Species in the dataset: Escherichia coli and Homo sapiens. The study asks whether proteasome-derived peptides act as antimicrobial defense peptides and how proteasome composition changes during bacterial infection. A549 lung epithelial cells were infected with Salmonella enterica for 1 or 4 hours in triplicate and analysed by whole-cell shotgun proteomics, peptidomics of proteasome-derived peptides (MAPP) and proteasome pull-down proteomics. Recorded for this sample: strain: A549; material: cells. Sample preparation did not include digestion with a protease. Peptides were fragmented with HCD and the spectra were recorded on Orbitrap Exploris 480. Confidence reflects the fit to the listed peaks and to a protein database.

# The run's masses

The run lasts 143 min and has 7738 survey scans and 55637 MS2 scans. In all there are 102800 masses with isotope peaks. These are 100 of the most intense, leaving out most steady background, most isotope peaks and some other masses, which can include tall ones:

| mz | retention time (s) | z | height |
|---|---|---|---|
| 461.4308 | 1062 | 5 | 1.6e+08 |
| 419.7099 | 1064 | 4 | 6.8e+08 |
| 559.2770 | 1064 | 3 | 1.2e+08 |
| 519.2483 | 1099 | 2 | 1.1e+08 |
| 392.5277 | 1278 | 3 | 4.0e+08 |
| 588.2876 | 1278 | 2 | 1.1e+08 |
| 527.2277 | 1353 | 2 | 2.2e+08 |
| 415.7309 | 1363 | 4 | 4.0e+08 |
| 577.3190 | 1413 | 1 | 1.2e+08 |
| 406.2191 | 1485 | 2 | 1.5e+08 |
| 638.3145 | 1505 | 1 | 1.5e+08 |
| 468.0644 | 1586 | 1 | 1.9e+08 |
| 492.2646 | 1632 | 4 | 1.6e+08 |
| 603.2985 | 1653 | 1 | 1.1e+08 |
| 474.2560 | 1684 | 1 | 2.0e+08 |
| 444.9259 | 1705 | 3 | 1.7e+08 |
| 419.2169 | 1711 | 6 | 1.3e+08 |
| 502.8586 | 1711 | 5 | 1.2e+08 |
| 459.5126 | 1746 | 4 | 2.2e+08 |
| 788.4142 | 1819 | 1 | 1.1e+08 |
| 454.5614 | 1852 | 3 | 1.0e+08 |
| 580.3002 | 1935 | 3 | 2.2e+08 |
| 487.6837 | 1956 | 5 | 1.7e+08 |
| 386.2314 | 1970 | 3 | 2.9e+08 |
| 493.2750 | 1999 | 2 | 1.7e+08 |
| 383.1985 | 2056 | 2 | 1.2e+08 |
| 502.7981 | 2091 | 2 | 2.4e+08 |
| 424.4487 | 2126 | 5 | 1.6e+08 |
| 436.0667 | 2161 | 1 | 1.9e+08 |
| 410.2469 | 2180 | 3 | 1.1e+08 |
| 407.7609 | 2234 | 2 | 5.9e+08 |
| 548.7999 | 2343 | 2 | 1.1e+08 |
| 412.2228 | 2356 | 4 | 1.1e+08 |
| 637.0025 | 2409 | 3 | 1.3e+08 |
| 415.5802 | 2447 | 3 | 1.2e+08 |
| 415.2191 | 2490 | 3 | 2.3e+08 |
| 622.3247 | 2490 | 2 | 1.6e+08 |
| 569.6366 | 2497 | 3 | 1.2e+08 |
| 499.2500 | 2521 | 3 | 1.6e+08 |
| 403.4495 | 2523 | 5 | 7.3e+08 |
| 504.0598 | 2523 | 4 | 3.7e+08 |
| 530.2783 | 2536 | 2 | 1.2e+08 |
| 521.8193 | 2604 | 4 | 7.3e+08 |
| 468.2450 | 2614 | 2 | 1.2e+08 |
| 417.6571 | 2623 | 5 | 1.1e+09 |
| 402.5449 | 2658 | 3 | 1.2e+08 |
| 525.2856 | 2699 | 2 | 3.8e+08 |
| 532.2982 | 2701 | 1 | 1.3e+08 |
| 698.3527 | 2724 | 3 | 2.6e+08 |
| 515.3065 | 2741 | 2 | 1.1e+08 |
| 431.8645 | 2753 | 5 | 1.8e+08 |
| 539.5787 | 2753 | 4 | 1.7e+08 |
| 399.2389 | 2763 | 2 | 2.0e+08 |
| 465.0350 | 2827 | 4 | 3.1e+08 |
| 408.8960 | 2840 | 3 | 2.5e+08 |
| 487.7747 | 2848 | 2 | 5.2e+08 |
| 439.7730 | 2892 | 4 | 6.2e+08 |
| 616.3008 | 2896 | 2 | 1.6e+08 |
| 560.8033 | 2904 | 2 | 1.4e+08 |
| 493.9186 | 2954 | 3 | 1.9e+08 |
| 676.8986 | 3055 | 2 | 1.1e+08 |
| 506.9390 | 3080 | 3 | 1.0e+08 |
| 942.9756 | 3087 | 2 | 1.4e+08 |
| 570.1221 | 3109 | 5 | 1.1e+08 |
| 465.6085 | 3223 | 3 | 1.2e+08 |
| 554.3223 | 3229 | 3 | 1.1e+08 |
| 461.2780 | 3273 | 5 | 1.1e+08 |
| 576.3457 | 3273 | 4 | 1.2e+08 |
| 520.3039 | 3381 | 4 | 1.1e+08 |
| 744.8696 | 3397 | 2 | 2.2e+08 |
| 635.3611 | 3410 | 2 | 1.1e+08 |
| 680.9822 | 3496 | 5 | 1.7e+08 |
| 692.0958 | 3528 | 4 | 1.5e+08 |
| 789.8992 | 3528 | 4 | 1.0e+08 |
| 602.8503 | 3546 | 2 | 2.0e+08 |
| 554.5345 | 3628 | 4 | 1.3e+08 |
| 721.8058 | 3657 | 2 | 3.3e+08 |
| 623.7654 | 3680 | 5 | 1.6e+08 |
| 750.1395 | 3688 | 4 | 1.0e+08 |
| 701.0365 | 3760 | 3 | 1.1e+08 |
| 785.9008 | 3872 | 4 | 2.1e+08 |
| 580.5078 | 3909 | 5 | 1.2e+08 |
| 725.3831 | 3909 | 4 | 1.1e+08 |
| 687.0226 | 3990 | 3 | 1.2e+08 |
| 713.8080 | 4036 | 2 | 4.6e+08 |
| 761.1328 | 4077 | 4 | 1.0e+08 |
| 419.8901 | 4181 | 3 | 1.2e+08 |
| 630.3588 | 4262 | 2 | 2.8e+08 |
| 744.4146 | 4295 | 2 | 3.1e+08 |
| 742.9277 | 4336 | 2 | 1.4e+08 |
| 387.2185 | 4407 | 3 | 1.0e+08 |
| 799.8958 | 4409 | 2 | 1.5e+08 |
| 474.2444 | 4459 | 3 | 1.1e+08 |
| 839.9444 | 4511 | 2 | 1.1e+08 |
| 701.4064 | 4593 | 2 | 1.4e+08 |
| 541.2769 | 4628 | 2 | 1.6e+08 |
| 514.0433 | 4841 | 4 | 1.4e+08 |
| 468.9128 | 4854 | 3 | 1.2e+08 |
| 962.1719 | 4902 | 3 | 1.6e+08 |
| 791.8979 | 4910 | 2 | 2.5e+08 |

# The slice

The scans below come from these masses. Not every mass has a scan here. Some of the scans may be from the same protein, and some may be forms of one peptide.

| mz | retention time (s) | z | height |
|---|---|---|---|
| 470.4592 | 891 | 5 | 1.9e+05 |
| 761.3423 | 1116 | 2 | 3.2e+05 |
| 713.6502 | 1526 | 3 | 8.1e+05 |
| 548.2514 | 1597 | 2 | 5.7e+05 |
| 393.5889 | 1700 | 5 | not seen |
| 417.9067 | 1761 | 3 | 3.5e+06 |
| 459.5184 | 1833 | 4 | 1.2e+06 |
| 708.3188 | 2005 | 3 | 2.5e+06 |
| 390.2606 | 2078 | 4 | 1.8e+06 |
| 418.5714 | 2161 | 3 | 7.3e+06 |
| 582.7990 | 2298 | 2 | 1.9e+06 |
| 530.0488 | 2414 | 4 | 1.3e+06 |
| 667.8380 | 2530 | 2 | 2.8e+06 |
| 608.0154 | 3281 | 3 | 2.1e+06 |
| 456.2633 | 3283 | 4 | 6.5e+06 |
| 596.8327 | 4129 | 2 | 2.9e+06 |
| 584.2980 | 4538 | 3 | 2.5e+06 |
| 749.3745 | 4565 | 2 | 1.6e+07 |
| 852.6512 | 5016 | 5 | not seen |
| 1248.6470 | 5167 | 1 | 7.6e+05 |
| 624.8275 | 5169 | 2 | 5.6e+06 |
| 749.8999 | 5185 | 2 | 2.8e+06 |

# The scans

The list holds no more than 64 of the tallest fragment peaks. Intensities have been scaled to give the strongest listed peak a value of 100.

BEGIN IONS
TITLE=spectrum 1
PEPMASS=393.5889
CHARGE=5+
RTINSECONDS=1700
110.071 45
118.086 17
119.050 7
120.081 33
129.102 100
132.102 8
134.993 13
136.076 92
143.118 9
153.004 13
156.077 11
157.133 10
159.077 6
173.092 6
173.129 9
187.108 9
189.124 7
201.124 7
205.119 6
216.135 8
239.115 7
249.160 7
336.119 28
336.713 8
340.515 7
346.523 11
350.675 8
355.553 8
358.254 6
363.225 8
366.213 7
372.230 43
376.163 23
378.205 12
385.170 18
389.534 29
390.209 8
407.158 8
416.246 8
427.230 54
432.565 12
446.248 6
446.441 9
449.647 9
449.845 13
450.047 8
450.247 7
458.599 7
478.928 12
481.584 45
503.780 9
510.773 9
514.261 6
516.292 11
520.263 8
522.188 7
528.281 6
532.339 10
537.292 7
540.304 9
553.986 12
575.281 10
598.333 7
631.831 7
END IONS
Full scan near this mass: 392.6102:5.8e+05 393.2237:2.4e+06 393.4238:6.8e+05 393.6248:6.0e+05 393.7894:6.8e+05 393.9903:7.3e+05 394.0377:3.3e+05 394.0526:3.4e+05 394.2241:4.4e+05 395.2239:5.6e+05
Fragment assignments: none
Best match: none found

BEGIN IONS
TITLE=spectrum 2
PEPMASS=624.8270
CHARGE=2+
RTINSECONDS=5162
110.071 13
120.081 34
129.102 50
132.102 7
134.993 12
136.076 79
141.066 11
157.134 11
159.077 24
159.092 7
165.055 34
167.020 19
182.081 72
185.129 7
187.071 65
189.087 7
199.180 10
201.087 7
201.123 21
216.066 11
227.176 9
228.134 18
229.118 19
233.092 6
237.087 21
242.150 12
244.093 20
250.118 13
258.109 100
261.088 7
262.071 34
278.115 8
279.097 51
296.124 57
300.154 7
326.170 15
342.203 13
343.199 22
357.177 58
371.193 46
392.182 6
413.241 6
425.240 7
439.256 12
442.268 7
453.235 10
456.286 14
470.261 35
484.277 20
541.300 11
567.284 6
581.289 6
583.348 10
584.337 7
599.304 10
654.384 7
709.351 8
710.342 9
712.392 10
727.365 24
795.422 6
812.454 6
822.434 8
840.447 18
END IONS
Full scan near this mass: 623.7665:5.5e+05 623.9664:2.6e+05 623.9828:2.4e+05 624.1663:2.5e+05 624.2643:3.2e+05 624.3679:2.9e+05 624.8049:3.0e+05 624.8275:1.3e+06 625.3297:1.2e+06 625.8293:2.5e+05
Fragment assignments: y1 +Y at 182.081; y2 +N at 296.124; b2 +GE at 187.071; b3 +A at 258.109; b4 +L at 371.193; b5 +I at 484.277; b7 +QD at 727.365; b8 +L at 840.447; y2-H2O at 278.115; y2-NH3 at 279.097; y3-NH3 at 392.182; b7-H2O at 709.351; b7-NH3 at 710.342; b8-H2O at 822.434; a2 at 159.077; a4 at 343.199; a8 at 812.454; internal AL-CO at 157.134; internal AL at 185.129; internal LI-CO at 199.180; internal EA at 201.087; internal DL-CO at 201.123; internal LI at 227.176; internal IN at 228.134; internal DL at 229.118; internal IQ at 242.150; internal QD at 244.093; internal DLI at 342.203; internal IQD at 357.177; internal LIQD at 470.261; Y immonium at 136.076
Best match: GEALIQDLINY
Estimated probability: 0.99
From: Phosphomannomutase 2 (PMM2, O15305)

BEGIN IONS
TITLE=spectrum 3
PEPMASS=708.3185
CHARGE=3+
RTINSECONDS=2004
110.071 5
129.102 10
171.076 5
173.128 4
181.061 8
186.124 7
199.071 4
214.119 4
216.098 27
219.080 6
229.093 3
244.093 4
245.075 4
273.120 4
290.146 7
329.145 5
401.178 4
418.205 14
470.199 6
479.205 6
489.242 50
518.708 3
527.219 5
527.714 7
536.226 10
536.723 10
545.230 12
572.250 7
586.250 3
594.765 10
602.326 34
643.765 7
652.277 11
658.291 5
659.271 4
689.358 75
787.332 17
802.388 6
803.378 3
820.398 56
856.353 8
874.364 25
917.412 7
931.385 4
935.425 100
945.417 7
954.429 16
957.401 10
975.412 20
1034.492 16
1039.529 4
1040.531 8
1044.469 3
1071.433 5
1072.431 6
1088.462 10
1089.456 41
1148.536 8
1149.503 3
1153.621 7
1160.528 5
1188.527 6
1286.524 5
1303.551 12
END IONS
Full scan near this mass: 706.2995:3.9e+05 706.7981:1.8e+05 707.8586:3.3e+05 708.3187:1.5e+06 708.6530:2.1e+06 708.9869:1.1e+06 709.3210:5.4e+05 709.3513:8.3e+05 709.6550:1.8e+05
Fragment assignments: y2 +RD at 290.146; y3 +Q at 418.205; y4 +A at 489.242; y5 +L at 602.326; y6 +S at 689.358; y7 +M at 820.398; y8 +D at 935.425; y9 +V at 1034.492; y10 +N at 1148.536; y17^2+ at 954.429; b2 +SQ at 216.098; b3 +G at 273.120; b6 +NRD at 658.291; b7 +E at 787.332; b8 +S at 874.364; b9 +T at 975.412; b10 +N at 1089.456; b10^2+ at 545.230; b11 +V at 1188.527; b11^2+ at 594.765; b12 +D at 1303.551; b12^2+ at 652.277; b17^2+ at 917.412; y3-NH3 at 401.178; y7-H2O at 802.388; y7-NH3 at 803.378; y17-H2O^2+ at 945.417; b2-NH3 at 199.071; b8-H2O at 856.353; b9-H2O at 957.401; b9-H2O^2+ at 479.205; b10-NH3 at 1072.431; b10-H2O^2+ at 536.226; b10-NH3^2+ at 536.723; b11-NH3^2+ at 586.250; b12-NH3 at 1286.524; b12-NH3^2+ at 643.765; a11 at 1160.528; internal NV-CO at 186.124; internal NV at 214.119; internal MS at 219.080; internal DE at 245.075; internal NVD at 329.145
Best match: SQGNRDESTNVDMSLAQRD
Estimated probability: 0.99
From: Annexin A11 (ANXA11, P50995)

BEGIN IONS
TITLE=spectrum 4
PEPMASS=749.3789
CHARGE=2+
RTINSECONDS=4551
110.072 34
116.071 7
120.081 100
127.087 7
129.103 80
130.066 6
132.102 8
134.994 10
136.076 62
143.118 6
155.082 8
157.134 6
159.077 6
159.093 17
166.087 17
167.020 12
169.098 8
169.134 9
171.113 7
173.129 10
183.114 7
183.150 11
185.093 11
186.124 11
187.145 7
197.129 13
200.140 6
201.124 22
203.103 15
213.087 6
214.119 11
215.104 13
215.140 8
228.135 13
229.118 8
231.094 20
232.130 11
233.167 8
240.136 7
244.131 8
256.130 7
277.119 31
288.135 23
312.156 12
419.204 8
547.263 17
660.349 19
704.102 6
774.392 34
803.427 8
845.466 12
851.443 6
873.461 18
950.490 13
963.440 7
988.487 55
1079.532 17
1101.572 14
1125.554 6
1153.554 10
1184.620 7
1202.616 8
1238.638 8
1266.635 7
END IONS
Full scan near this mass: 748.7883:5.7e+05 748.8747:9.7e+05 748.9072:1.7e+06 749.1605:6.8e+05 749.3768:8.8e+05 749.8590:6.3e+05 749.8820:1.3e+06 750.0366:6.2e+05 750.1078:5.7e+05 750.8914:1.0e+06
Fragment assignments: y2 +NV at 232.130; y7 at 803.427; y8 +F at 950.490; y9 +E at 1079.532; b2 +GT at 159.077; b7 at 851.443; b10 +NGM at 1153.554; b11 +L at 1266.635; y2-H2O at 214.119; y2-NH3 at 215.104; b3-H2O at 288.135; a10 at 1125.554; a11 at 1238.638; internal EFRN at 547.263; F immonium at 120.081
Best match: GTFIEFRNGMLNV
Estimated probability: 0.99
From: Phosphomannomutase 2 (PMM2, O15305)

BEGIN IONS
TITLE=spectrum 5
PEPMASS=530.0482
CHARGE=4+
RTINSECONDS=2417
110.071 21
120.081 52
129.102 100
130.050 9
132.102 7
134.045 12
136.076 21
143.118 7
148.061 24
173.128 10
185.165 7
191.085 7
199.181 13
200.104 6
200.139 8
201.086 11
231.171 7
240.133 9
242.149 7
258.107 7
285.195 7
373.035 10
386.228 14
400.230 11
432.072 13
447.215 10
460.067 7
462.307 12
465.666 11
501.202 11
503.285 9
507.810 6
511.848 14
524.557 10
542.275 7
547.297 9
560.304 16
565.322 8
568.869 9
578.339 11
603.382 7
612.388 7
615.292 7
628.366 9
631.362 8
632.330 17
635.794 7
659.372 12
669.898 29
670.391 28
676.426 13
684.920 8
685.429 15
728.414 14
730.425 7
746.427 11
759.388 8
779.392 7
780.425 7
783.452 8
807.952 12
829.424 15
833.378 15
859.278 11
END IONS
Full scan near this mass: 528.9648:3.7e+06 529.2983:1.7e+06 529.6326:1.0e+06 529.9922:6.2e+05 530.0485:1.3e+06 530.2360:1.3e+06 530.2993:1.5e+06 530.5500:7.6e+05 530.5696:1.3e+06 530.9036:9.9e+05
Fragment assignments: y1 +E at 148.061; y4 +KVQ at 503.285; y5 +E at 632.330; y6 +F at 779.392; b8^2+ at 462.307; b9^2+ +V at 511.848; b11^2+ +GG at 568.869; b12^2+ +S at 612.388; b13^2+ +D at 669.898; b15^2+ +FE at 807.952; y1-H2O at 130.050; y2-H2O at 258.107; y5-NH3 at 615.292; b12-H2O^2+ at 603.382; F immonium at 120.081
Best match: RQKIKIGVVGGSDFEKVQE
Estimated probability: 0.90
From: Phosphomannomutase 2 (PMM2, O15305)

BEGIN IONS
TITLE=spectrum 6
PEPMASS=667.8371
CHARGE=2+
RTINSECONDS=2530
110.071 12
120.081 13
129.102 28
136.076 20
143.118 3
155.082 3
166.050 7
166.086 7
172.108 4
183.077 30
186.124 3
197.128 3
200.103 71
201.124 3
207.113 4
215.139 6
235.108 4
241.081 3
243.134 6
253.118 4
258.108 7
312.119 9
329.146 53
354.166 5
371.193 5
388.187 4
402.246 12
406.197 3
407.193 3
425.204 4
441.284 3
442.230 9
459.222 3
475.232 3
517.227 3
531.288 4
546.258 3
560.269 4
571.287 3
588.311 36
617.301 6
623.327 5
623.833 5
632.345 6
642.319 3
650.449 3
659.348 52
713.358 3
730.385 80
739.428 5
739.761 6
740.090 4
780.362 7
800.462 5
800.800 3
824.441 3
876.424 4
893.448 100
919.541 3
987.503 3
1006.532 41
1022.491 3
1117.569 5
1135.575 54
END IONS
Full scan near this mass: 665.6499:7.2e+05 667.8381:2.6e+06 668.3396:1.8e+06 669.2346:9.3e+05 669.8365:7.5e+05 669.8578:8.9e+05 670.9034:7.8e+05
Fragment assignments: y3 +NRL at 402.246; y4 +E at 531.288; y5 +G at 588.311; y6 +A at 659.348; y7 +A at 730.385; y8 +Y at 893.448; y9 +L at 1006.532; y10 +E at 1135.575; b2 +AQ at 200.103; b3 +E at 329.146; b4 +L at 442.230; y5-NH3 at 571.287; y6-NH3 at 642.319; y7-NH3 at 713.358; y8-NH3 at 876.424; y10-H2O at 1117.569; b2-NH3 at 183.077; b3-NH3 at 312.119; b4-NH3 at 425.204; a2 at 172.108; internal YA-CO at 207.113; internal EL-CO at 215.139; internal YA at 235.108; internal EL at 243.134; internal QE at 258.108; internal QEL at 371.193; internal ELY-H2O at 388.187; internal ELY at 406.197; Y immonium at 136.076
Best match: AQELYAAGENRL
Estimated probability: 0.99
From: Annexin A11 (ANXA11, P50995)

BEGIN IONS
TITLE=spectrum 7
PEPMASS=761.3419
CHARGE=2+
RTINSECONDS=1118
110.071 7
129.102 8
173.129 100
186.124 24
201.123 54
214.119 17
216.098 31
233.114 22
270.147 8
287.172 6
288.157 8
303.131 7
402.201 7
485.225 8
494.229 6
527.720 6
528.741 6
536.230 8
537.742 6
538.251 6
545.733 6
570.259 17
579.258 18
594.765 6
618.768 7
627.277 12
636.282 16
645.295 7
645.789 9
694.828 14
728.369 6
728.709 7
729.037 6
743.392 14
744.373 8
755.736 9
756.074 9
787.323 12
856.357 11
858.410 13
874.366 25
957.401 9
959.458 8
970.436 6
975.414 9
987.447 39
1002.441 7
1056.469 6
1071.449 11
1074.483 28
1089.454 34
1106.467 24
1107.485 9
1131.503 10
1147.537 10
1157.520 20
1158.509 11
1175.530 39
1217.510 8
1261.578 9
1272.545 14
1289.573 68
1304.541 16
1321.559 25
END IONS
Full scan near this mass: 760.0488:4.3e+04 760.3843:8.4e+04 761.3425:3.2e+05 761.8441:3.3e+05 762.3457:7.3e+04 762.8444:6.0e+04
Fragment assignments: y2 +VD at 233.114; y10 at 1106.467; y12 +SQ at 1321.559; b2 +SL at 201.123; b3 +S at 288.157; b7 at 743.392; b8 +D at 858.410; b9 +E at 987.447; b9^2+ at 494.229; b10 +S at 1074.483; b10^2+ at 537.742; b11 +T at 1175.530; b12 +N at 1289.573; b12^2+ at 645.295; b13^2+ +V at 694.828; y10-NH3 at 1089.454; y11-NH3 at 1217.510; y12-NH3 at 1304.541; b3-H2O at 270.147; b6-NH3 at 570.259; b9-NH3 at 970.436; b9-H2O^2+ at 485.225; b10-H2O at 1056.469; b10-H2O^2+ at 528.741; b11-H2O at 1157.520; b11-NH3 at 1158.509; b11-H2O^2+ at 579.258; b12-NH3 at 1272.545; b12-H2O^2+ at 636.282; a2 at 173.129; a9 at 959.458; a11 at 1147.537; a12 at 1261.578; internal NV-CO at 186.124; internal NV at 214.119; internal SQ at 216.098; internal STN at 303.131; internal STNV at 402.201
Best match: SLSQGNRDESTNVD
Estimated probability: 0.99
From: Annexin A11 (ANXA11, P50995)

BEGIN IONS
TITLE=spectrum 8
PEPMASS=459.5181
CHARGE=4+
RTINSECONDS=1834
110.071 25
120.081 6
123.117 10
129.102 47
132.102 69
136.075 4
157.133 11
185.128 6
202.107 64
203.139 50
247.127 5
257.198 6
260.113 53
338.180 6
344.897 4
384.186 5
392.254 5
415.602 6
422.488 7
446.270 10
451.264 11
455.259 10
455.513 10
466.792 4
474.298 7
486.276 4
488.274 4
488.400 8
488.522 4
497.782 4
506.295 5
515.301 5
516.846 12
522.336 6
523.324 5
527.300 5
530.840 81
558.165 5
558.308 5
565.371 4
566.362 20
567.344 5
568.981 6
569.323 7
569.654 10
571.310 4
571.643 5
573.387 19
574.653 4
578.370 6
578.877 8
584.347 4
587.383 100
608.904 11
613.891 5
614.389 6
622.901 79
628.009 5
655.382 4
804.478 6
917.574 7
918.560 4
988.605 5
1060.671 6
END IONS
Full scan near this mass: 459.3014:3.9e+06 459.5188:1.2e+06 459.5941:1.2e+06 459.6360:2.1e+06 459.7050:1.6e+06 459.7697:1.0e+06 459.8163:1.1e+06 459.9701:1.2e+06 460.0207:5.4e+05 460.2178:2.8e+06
Fragment assignments: y1 +L at 132.102; y2 +D at 247.127; y3 +H at 384.186; y15^3+ at 569.654; b5 at 584.347; b6 +A at 655.382; b9^2+ +KLD at 506.295; b9-NH3^2+ at 497.782; parent-NH3^4+ at 455.259; H immonium at 110.071; parent-NH3^4+ M+1 at 455.513
Best match: KALRDAKLDKAQIHDL
Estimated probability: 0.90
From: Heat shock 70 kDa protein 1A (HSPA1A, P0DMV8)

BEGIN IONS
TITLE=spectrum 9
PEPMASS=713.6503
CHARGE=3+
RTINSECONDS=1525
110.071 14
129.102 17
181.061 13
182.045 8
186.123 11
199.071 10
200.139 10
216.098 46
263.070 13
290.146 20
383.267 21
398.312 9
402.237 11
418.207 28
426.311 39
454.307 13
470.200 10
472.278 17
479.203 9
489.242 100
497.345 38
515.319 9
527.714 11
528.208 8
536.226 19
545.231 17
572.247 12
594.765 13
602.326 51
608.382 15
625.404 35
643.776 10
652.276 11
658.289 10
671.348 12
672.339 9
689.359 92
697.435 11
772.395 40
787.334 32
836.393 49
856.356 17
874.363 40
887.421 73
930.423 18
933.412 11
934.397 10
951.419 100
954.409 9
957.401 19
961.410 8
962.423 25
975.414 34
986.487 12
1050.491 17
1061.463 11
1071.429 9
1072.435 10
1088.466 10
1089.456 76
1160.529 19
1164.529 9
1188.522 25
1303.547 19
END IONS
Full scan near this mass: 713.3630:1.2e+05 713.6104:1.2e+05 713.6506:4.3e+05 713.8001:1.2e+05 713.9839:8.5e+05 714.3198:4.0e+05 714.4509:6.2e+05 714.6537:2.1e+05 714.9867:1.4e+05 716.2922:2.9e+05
Against scan 3, this peptide measures about 16.00 Da heavier. The peaks in common include that scan's b11^2+, b12, b12^2+, y2, y3, y4, y5 and y6. Moved by the same mass, divided by the ion's charge: scan 3's y7 to 836.393, y8 to 951.419, y9 to 1050.491, y10 to 1164.529, y17^2+ to 962.423.
Fragment assignments: y2 +RD at 290.146; y3 +Q at 418.207; y4 +A at 489.242; y5 +L at 602.326; y6 +S at 689.359; y7 +M(ox) at 836.393; y8 +D at 951.419; y9 +V at 1050.491; y10 +N at 1164.529; y17^2+ at 962.423; b2 +SQ at 216.098; b6 at 658.289; b7 +E at 787.334; b8 +S at 874.363; b9 +T at 975.414; b10 +N at 1089.456; b10^2+ at 545.231; b11 +V at 1188.522; b11^2+ at 594.765; b12 +D at 1303.547; b12^2+ at 652.276; y6-H2O at 671.348; y7-CH4SO at 772.395; y8-CH4SO at 887.421; y8-H2O at 933.412; y8-NH3 at 934.397; y9-CH4SO at 986.487; y17-CH4SO^2+ at 930.423; b2-NH3 at 199.071; b8-H2O at 856.356; b9-H2O at 957.401; b9-H2O^2+ at 479.203; b10-NH3 at 1072.435; b10-H2O^2+ at 536.226; a10 at 1061.463; a11 at 1160.529; internal DM(ox) at 263.070
Best match: SQGNRDESTNVDM(ox)SLAQRD
Estimated probability: 0.99
From: Annexin A11 (ANXA11, P50995)

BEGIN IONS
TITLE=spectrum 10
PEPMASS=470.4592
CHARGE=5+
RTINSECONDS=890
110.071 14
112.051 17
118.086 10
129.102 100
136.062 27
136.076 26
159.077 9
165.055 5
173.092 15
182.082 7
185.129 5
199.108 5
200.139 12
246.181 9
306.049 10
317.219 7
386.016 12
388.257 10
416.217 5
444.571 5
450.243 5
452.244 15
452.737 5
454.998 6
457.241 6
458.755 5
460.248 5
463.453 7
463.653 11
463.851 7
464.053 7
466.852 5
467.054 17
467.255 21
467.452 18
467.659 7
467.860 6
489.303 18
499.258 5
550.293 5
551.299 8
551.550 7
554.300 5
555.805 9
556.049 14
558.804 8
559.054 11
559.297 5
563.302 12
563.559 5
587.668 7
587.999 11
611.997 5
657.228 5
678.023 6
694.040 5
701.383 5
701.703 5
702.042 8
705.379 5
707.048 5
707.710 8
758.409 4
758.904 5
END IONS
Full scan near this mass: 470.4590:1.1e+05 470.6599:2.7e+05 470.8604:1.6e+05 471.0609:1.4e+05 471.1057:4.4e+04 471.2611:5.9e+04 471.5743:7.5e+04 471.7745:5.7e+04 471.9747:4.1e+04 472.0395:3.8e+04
Fragment assignments: y1 +V at 118.086; y2 +K at 246.181; y3 +A at 317.219; y4 +A at 388.257; y5 +T at 489.303; y7 +SE at 705.379; y16^3+ at 587.668; y20^3+ at 707.048; b4 at 416.217; b13^2+ at 701.383; b19^3+ at 678.023; b20^3+ +A at 701.703; parent-H2O^5+ at 466.852; parent-NH3^5+ at 467.054; parent-NH3^5+ M+1 at 467.255; parent-NH3^5+ M+2 at 467.452; y16^3+ M+1 at 587.999; b20^3+ M+1 at 702.042
Best match: KTGETASKRWKGAKNSETAAKV
Estimated probability: 0.90
From: AN1-type zinc finger protein 1 (ZFAND1, Q8TCF1)

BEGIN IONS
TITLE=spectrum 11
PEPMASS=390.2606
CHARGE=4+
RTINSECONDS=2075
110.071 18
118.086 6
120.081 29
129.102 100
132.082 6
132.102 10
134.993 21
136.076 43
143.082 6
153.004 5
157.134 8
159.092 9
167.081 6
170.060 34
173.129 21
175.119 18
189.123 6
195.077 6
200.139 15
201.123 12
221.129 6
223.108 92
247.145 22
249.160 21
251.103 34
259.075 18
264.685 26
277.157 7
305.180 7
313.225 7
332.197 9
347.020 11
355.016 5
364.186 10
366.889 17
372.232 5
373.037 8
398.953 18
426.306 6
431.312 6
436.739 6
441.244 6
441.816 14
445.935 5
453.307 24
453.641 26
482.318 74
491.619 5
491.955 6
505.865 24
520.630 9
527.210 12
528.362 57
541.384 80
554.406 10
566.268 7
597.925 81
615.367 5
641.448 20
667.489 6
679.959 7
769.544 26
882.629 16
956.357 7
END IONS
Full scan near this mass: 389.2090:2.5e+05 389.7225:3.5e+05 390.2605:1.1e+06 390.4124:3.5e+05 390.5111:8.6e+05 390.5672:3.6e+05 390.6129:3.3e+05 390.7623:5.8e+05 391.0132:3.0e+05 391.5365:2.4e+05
Fragment assignments: y1 +R at 175.119; y3 +KK at 431.312; y4 +P at 528.362; y4^2+ at 264.685; y5 +L at 641.448; y6 +K at 769.544; y7 +I at 882.629; y7^2+ at 441.816; y8^2+ +K at 505.865; y9^2+ +A at 541.384; y10^2+ +I at 597.925; y10^3+ at 398.953; y11^3+ +Y at 453.307; y12^3+ +S at 482.318; b2 +LS at 201.123; b3 +Y at 364.186; a2 at 173.129; internal AK at 200.139; internal SY-CO at 223.108; internal YI-CO at 249.160; internal SY at 251.103; internal YI at 277.157; internal IAK at 313.225; internal IAKI at 426.306; Y immonium at 136.076; y11^3+ M+1 at 453.641
Best match: LSYIAKIKLPKKR
Estimated probability: 0.99
From: Phosphomannomutase 2 (PMM2, O15305)

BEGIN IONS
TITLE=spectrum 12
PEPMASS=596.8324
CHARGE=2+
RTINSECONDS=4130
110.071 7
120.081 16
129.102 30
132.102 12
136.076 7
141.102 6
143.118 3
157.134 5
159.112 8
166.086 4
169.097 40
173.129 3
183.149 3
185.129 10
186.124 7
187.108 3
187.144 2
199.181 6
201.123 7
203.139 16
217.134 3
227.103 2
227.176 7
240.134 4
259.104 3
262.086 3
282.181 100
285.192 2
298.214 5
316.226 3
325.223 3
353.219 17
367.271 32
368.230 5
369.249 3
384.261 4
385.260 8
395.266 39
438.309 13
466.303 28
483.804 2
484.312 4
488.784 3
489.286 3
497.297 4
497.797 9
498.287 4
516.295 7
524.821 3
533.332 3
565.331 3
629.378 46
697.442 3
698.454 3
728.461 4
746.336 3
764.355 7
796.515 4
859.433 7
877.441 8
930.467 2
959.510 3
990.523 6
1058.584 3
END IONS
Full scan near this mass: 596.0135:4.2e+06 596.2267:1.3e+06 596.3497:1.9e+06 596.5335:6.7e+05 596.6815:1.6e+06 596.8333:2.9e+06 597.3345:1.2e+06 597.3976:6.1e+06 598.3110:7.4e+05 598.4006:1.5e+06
Fragment assignments: y1 +L at 132.102; y2 +A at 203.139; y3 +L at 316.226; b3 +SGN at 259.104; b7 at 764.355; b8 +I at 877.441; b9 +L at 990.523; y2-H2O at 185.129; y3-H2O at 298.214; y9-NH3^2+ at 516.295; b7-H2O at 746.336; b8-H2O at 859.433; F immonium at 120.081
Best match: SGNFEKTILAL
Estimated probability: 0.90
From: Annexin A11 (ANXA11, P50995)

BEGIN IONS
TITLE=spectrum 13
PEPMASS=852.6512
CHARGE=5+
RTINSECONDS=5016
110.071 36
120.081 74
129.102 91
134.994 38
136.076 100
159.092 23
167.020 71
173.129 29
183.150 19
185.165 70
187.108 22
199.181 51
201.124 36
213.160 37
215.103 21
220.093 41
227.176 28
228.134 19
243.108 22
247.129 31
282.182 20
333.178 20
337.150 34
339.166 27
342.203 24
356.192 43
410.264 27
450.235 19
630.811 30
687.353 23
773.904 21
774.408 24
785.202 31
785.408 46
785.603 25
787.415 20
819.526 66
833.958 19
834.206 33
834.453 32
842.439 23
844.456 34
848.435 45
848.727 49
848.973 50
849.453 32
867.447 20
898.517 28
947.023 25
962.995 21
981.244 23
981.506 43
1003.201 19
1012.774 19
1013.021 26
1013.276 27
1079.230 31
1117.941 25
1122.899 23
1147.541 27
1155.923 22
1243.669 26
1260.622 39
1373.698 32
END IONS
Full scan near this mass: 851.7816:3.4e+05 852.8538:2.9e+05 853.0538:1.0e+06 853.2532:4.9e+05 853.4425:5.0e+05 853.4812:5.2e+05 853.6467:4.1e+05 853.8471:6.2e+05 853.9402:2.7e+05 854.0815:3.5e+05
Fragment assignments: none
Best match: no confident match

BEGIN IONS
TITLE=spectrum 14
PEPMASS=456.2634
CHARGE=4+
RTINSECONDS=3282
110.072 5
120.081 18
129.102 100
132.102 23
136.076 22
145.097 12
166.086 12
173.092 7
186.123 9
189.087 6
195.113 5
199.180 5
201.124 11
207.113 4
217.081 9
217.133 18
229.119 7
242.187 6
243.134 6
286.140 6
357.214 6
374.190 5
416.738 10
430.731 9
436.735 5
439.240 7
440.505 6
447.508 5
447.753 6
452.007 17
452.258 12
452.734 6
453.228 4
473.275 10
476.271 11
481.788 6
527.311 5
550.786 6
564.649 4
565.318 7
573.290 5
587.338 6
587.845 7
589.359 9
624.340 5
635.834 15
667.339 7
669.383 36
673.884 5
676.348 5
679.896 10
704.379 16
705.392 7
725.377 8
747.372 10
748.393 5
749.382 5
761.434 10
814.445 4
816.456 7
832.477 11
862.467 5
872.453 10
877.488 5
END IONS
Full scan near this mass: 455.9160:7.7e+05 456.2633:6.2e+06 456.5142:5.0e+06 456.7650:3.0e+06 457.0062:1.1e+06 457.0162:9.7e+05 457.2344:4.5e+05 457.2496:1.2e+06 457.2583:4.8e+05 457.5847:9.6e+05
Fragment assignments: y1 +L at 132.102; y4 +KSE at 476.271; y5 +L at 589.359; y6 +D at 704.379; y7 +K at 832.477; y7^2+ at 416.738; y10^2+ +DLI at 587.338; y12^2+ +GK at 679.896; y13^2+ +Y at 761.434; y15^3+ +TA at 565.318; b8 at 877.488; b8^2+ at 439.240; b12^2+ at 673.884; y2-H2O at 243.134; b7-NH3 at 747.372; b7-NH3^2+ at 374.190; b8-NH3^2+ at 430.731; parent-NH3^4+ at 452.007; internal KDL at 357.214; Y immonium at 136.076; parent-NH3^4+ M+1 at 452.258; y10^2+ M+1 at 587.845
Best match: KTAYGKDLIKDLKSEL
Estimated probability: 0.99
From: Annexin A11 (ANXA11, P50995)

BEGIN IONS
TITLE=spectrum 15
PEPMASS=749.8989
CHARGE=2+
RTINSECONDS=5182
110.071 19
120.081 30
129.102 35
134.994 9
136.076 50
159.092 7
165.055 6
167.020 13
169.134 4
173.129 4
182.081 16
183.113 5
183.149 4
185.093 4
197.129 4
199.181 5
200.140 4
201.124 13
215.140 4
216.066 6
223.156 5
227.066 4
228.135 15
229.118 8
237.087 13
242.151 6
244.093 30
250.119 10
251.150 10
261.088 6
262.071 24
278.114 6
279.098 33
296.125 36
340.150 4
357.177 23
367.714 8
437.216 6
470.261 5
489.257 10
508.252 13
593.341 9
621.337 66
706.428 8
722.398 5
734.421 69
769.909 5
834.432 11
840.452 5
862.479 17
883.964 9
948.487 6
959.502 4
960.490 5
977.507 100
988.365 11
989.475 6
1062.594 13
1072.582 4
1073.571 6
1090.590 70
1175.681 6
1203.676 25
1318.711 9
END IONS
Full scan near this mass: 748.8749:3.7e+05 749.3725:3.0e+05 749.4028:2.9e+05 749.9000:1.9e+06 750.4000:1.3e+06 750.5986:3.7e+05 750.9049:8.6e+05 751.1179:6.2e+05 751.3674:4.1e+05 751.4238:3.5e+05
Compared with scan 2, this peptide measures about 250.14 Da heavier. Recurring here: scan 2's y1 and y2. Moved by the same mass: scan 2's b2 to 437.216 (b4 here), b3 to 508.252 (b5 here), b4 to 621.337 (b6 here), b5 to 734.421 (b7 here), b7 to 977.507 (b9 here).
Fragment assignments: y1 +Y at 182.081; y2 +N at 296.125; y9 at 1062.594; b2 +HL at 251.150; b4 +GE at 437.216; b5 +A at 508.252; b6 +L at 621.337; b7 +I at 734.421; b7^2+ at 367.714; b8 +Q at 862.479; b9 +D at 977.507; b9^2+ at 489.257; b10 +L at 1090.590; b11 +I at 1203.676; y2-H2O at 278.114; y2-NH3 at 279.098; b9-H2O at 959.502; b10-H2O at 1072.582; b10-NH3 at 1073.571; b11-H2O^2+ at 593.341; a2 at 223.156; a7 at 706.428; a11 at 1175.681; internal IN-CO at 200.140; internal DL-CO at 201.124; internal IN at 228.135; internal DL at 229.118; internal IQ at 242.151; internal QD at 244.093; internal IQD at 357.177; internal LIQD at 470.261; H immonium at 110.071; Y immonium at 136.076
Best match: HLGEALIQDLINY
Estimated probability: 0.99
From: Phosphomannomutase 2 (PMM2, O15305)

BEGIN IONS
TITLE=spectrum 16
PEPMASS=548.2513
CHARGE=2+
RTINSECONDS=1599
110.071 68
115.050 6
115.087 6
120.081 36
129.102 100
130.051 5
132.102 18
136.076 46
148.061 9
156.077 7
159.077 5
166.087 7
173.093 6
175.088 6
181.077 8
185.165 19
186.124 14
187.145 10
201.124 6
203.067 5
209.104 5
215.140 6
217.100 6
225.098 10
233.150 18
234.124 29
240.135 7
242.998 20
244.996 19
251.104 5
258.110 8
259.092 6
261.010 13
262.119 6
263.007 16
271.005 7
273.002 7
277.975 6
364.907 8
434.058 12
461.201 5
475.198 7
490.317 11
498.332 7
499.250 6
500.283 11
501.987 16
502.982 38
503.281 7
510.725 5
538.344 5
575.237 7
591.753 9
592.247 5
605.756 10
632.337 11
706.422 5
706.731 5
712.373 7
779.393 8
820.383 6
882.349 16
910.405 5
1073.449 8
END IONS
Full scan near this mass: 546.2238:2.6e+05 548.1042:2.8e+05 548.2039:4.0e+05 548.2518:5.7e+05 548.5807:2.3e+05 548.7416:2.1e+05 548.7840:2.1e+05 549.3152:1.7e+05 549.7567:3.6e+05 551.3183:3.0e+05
Against scan 5, the neutral mass is about 1021.68 Da lighter. The peaks in common include scan 5's y1, y4 and y6.
Fragment assignments: y1 +E at 148.061; y4 +KVQ at 503.281; y6 +FE at 779.393; b2 +GG at 115.050; b8 at 820.383; y1-H2O at 130.051; y2-H2O at 258.110; y2-NH3 at 259.092; F immonium at 120.081
Best match: GGSDFEKVQE
Estimated probability: 0.90
From: Phosphomannomutase 2 (PMM2, O15305)

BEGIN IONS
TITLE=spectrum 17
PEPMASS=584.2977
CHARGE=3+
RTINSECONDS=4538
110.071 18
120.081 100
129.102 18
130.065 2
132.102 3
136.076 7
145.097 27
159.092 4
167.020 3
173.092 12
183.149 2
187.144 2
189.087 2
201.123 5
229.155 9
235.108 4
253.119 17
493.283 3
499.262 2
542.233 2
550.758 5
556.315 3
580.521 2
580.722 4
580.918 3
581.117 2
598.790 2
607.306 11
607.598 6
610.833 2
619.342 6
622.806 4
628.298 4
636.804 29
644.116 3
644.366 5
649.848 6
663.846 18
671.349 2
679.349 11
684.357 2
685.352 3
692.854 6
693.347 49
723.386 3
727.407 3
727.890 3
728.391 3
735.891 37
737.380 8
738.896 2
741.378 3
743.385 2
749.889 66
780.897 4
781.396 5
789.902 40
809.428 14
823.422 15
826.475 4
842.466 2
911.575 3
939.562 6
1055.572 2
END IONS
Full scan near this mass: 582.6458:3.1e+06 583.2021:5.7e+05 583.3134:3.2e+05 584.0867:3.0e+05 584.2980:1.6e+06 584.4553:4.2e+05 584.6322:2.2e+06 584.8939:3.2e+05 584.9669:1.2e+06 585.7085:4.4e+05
Fragment assignments: y2 +FS at 253.119; y10^2+ at 619.342; y12^2+ +ED at 741.378; y13^2+ +P at 789.902; b2 +TA at 173.092; b11^2+ at 636.804; b12^2+ +L at 693.347; b13^2+ +L at 749.889; b14^2+ +F at 823.422; y2-H2O at 235.108; y10-NH3^2+ at 610.833; y13-H2O^2+ at 780.897; y13-NH3^2+ at 781.396; b11-NH3^2+ at 628.298; a2 at 145.097; F immonium at 120.081
Best match: TAPEDTRRICELLFS
Estimated probability: 0.98
From: Phosphomannomutase 2 (PMM2, O15305)

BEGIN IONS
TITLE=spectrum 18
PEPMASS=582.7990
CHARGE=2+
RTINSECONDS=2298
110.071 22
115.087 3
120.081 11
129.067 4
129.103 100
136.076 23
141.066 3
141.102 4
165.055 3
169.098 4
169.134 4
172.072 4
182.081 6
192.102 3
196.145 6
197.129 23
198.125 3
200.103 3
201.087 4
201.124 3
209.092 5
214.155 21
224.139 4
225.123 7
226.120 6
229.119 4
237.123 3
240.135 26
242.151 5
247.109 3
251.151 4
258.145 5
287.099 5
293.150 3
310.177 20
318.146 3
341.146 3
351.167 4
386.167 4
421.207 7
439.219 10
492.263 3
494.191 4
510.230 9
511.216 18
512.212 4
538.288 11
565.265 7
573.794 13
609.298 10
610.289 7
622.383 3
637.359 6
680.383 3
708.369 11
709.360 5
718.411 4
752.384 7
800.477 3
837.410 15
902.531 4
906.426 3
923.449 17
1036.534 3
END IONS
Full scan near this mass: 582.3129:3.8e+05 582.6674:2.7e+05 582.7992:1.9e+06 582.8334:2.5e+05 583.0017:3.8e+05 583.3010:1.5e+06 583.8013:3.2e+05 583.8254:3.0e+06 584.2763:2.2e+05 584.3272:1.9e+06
Fragment assignments: y1 +Y at 182.081; y2 +K at 310.177; y3 +E at 439.219; y4 +V at 538.288; y5 +V at 637.359; y6 +D at 752.384; y8 +GN at 923.449; y9 +L at 1036.534; b2 +QL at 242.151; b9^2+ at 492.263; y2-NH3 at 293.150; y3-H2O at 421.207; y8-NH3 at 906.426; b2-H2O at 224.139; b2-NH3 at 225.123; b5-H2O at 510.230; b5-NH3 at 511.216; b6-H2O at 609.298; b6-NH3 at 610.289; b7-H2O at 708.369; b7-NH3 at 709.360; b8-H2O at 837.410; a2 at 214.155; parent-H2O^2+ at 573.794; internal GN at 172.072; internal VE-CO at 201.124; internal VE at 229.119; internal EK-H2O at 240.135; internal EK at 258.145; internal GND at 287.099; internal GNDV at 386.167; Y immonium at 136.076
Best match: QLGNDVVEKY
Estimated probability: 0.99
From: Phosphomannomutase 2 (PMM2, O15305)

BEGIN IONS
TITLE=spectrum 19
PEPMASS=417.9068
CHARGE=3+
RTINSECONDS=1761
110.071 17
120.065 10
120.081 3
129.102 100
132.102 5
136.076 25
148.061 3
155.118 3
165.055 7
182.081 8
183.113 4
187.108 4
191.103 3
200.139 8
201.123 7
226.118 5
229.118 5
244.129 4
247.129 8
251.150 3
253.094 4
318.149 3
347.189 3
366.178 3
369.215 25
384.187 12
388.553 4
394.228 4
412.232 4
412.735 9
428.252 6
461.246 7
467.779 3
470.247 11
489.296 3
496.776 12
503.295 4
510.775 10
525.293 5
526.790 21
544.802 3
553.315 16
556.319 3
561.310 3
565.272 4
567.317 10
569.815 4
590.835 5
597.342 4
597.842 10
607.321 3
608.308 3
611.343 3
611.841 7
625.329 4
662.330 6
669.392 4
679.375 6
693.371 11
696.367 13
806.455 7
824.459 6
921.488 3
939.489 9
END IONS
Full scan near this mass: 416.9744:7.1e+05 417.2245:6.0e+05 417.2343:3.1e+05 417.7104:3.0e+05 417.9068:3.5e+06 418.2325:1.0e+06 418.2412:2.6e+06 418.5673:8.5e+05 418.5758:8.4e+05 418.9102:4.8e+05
Against scan 8, this peptide measures about 583.34 Da lighter. The peaks in common include scan 8's y1, y2 and y3.
Fragment assignments: y1 +L at 132.102; y2 +D at 247.129; y3 +H at 384.187; y5 +QI at 625.329; y6 +A at 696.367; y7 +K at 824.459; y7^2+ at 412.735; y8 +D at 939.489; y8^2+ at 470.247; y9^2+ +L at 526.790; y10^2+ +K at 590.835; y10^3+ at 394.228; b2 +AK at 200.139; b4 +LD at 428.252; b9^2+ at 503.295; y2-H2O at 229.118; y3-H2O at 366.178; y5-H2O at 607.321; y5-NH3 at 608.308; y7-H2O at 806.455; y8-H2O^2+ at 461.246; b2-NH3 at 183.113; b7-H2O^2+ at 369.215; parent-NH3^3+ at 412.232; H immonium at 110.071
Best match: AKLDKAQIHDL
Estimated probability: 0.99
From: Heat shock 70 kDa protein 1A (HSPA1A, P0DMV8)

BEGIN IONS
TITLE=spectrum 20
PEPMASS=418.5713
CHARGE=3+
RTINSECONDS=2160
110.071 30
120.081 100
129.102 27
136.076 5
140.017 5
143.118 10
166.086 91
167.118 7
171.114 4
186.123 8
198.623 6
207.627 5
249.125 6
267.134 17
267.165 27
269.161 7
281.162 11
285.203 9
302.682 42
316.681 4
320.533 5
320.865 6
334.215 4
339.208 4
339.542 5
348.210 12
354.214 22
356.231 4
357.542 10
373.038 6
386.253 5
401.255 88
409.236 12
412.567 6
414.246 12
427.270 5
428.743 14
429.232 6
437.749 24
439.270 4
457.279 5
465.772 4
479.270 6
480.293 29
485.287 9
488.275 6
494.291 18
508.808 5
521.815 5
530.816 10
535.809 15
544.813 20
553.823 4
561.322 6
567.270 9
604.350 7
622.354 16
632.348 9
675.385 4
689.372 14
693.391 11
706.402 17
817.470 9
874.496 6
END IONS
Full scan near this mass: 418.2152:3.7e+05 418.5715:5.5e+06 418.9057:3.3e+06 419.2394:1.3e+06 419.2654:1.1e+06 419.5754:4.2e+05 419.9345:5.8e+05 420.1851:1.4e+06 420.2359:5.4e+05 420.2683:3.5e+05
Fragment assignments: y1 +F at 166.086; y2 +T at 267.134; y6 at 622.354; y7 +A at 693.391; b2 +RK at 285.203; b3 +E at 414.246; b3^2+ at 207.627; b4 +F at 561.322; b4^2+ at 281.162; b5 +A at 632.348; b5^2+ at 316.681; b6 +G at 689.372; b7 +K at 817.470; b7^2+ at 409.236; b8 +G at 874.496; b8^2+ at 437.749; b9^2+ +L at 494.291; b10^2+ +T at 544.813; y2-H2O at 249.125; y6-H2O at 604.350; y6-H2O^2+ at 302.682; y7-H2O at 675.385; b3-H2O^2+ at 198.623; b8-H2O^2+ at 428.743; b8-NH3^2+ at 429.232; b9-H2O^2+ at 485.287; b10-H2O^2+ at 535.809; a3 at 386.253; parent-H2O^3+ at 412.567; internal GL-CO at 143.118; internal GL at 171.114; internal GK at 186.123; internal GKGL at 356.231; F immonium at 120.081
Best match: RKEFAGKGLTF
Estimated probability: 0.99
From: Phosphomannomutase 2 (PMM2, O15305)

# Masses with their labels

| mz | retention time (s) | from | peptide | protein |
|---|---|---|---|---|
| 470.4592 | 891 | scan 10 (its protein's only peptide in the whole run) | KTGETASKRWKGAKNSETAAKV | ZFAND1 (rests on one peptide) |
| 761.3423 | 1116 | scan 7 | SLSQGNRDESTNVD | ANXA11 |
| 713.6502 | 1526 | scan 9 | SQGNRDESTNVDM(ox)SLAQRD | ANXA11 |
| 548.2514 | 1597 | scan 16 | GGSDFEKVQE | PMM2 |
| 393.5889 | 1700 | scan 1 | not assigned | - |
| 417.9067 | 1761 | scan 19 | AKLDKAQIHDL | HSPA1A |
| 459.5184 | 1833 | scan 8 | KALRDAKLDKAQIHDL | HSPA1A |
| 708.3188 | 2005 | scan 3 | SQGNRDESTNVDMSLAQRD | ANXA11 |
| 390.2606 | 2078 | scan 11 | LSYIAKIKLPKKR | PMM2 |
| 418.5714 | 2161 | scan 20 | RKEFAGKGLTF | PMM2 |
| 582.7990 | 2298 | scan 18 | QLGNDVVEKY | PMM2 |
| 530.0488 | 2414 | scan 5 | RQKIKIGVVGGSDFEKVQE | PMM2 |
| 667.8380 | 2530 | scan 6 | AQELYAAGENRL | ANXA11 |
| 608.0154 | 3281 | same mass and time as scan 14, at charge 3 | KTAYGKDLIKDLKSEL | ANXA11 |
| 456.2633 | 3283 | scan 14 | KTAYGKDLIKDLKSEL | ANXA11 |
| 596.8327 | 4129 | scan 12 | SGNFEKTILAL | ANXA11 |
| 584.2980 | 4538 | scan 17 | TAPEDTRRICELLFS | PMM2 |
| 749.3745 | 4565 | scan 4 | GTFIEFRNGMLNV | PMM2 |
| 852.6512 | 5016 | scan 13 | not assigned | - |
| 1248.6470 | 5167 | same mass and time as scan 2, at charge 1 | GEALIQDLINY | PMM2 |
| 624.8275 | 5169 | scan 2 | GEALIQDLINY | PMM2 |
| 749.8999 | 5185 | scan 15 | HLGEALIQDLINY | PMM2 |

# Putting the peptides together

- Scans 2, 4, 5, 11, 15, 16, 17, 18 and 20: 9 peptides of Phosphomannomutase 2 (PMM2, O15305). These scans cover residues 36-64, 90-102, 104-129, 162-172 and 232-246 of its 246 residues.
- Scans 3, 6, 7, 9, 12 and 14: 5 peptides of Annexin A11 (ANXA11, P50995). These scans cover residues 243-269 and 340-372 of its 505 residues.
- Scans 8 and 19: 2 peptides of Heat shock 70 kDa protein 1A (HSPA1A, P0DMV8). These scans cover residues 319-334 of its 641 residues.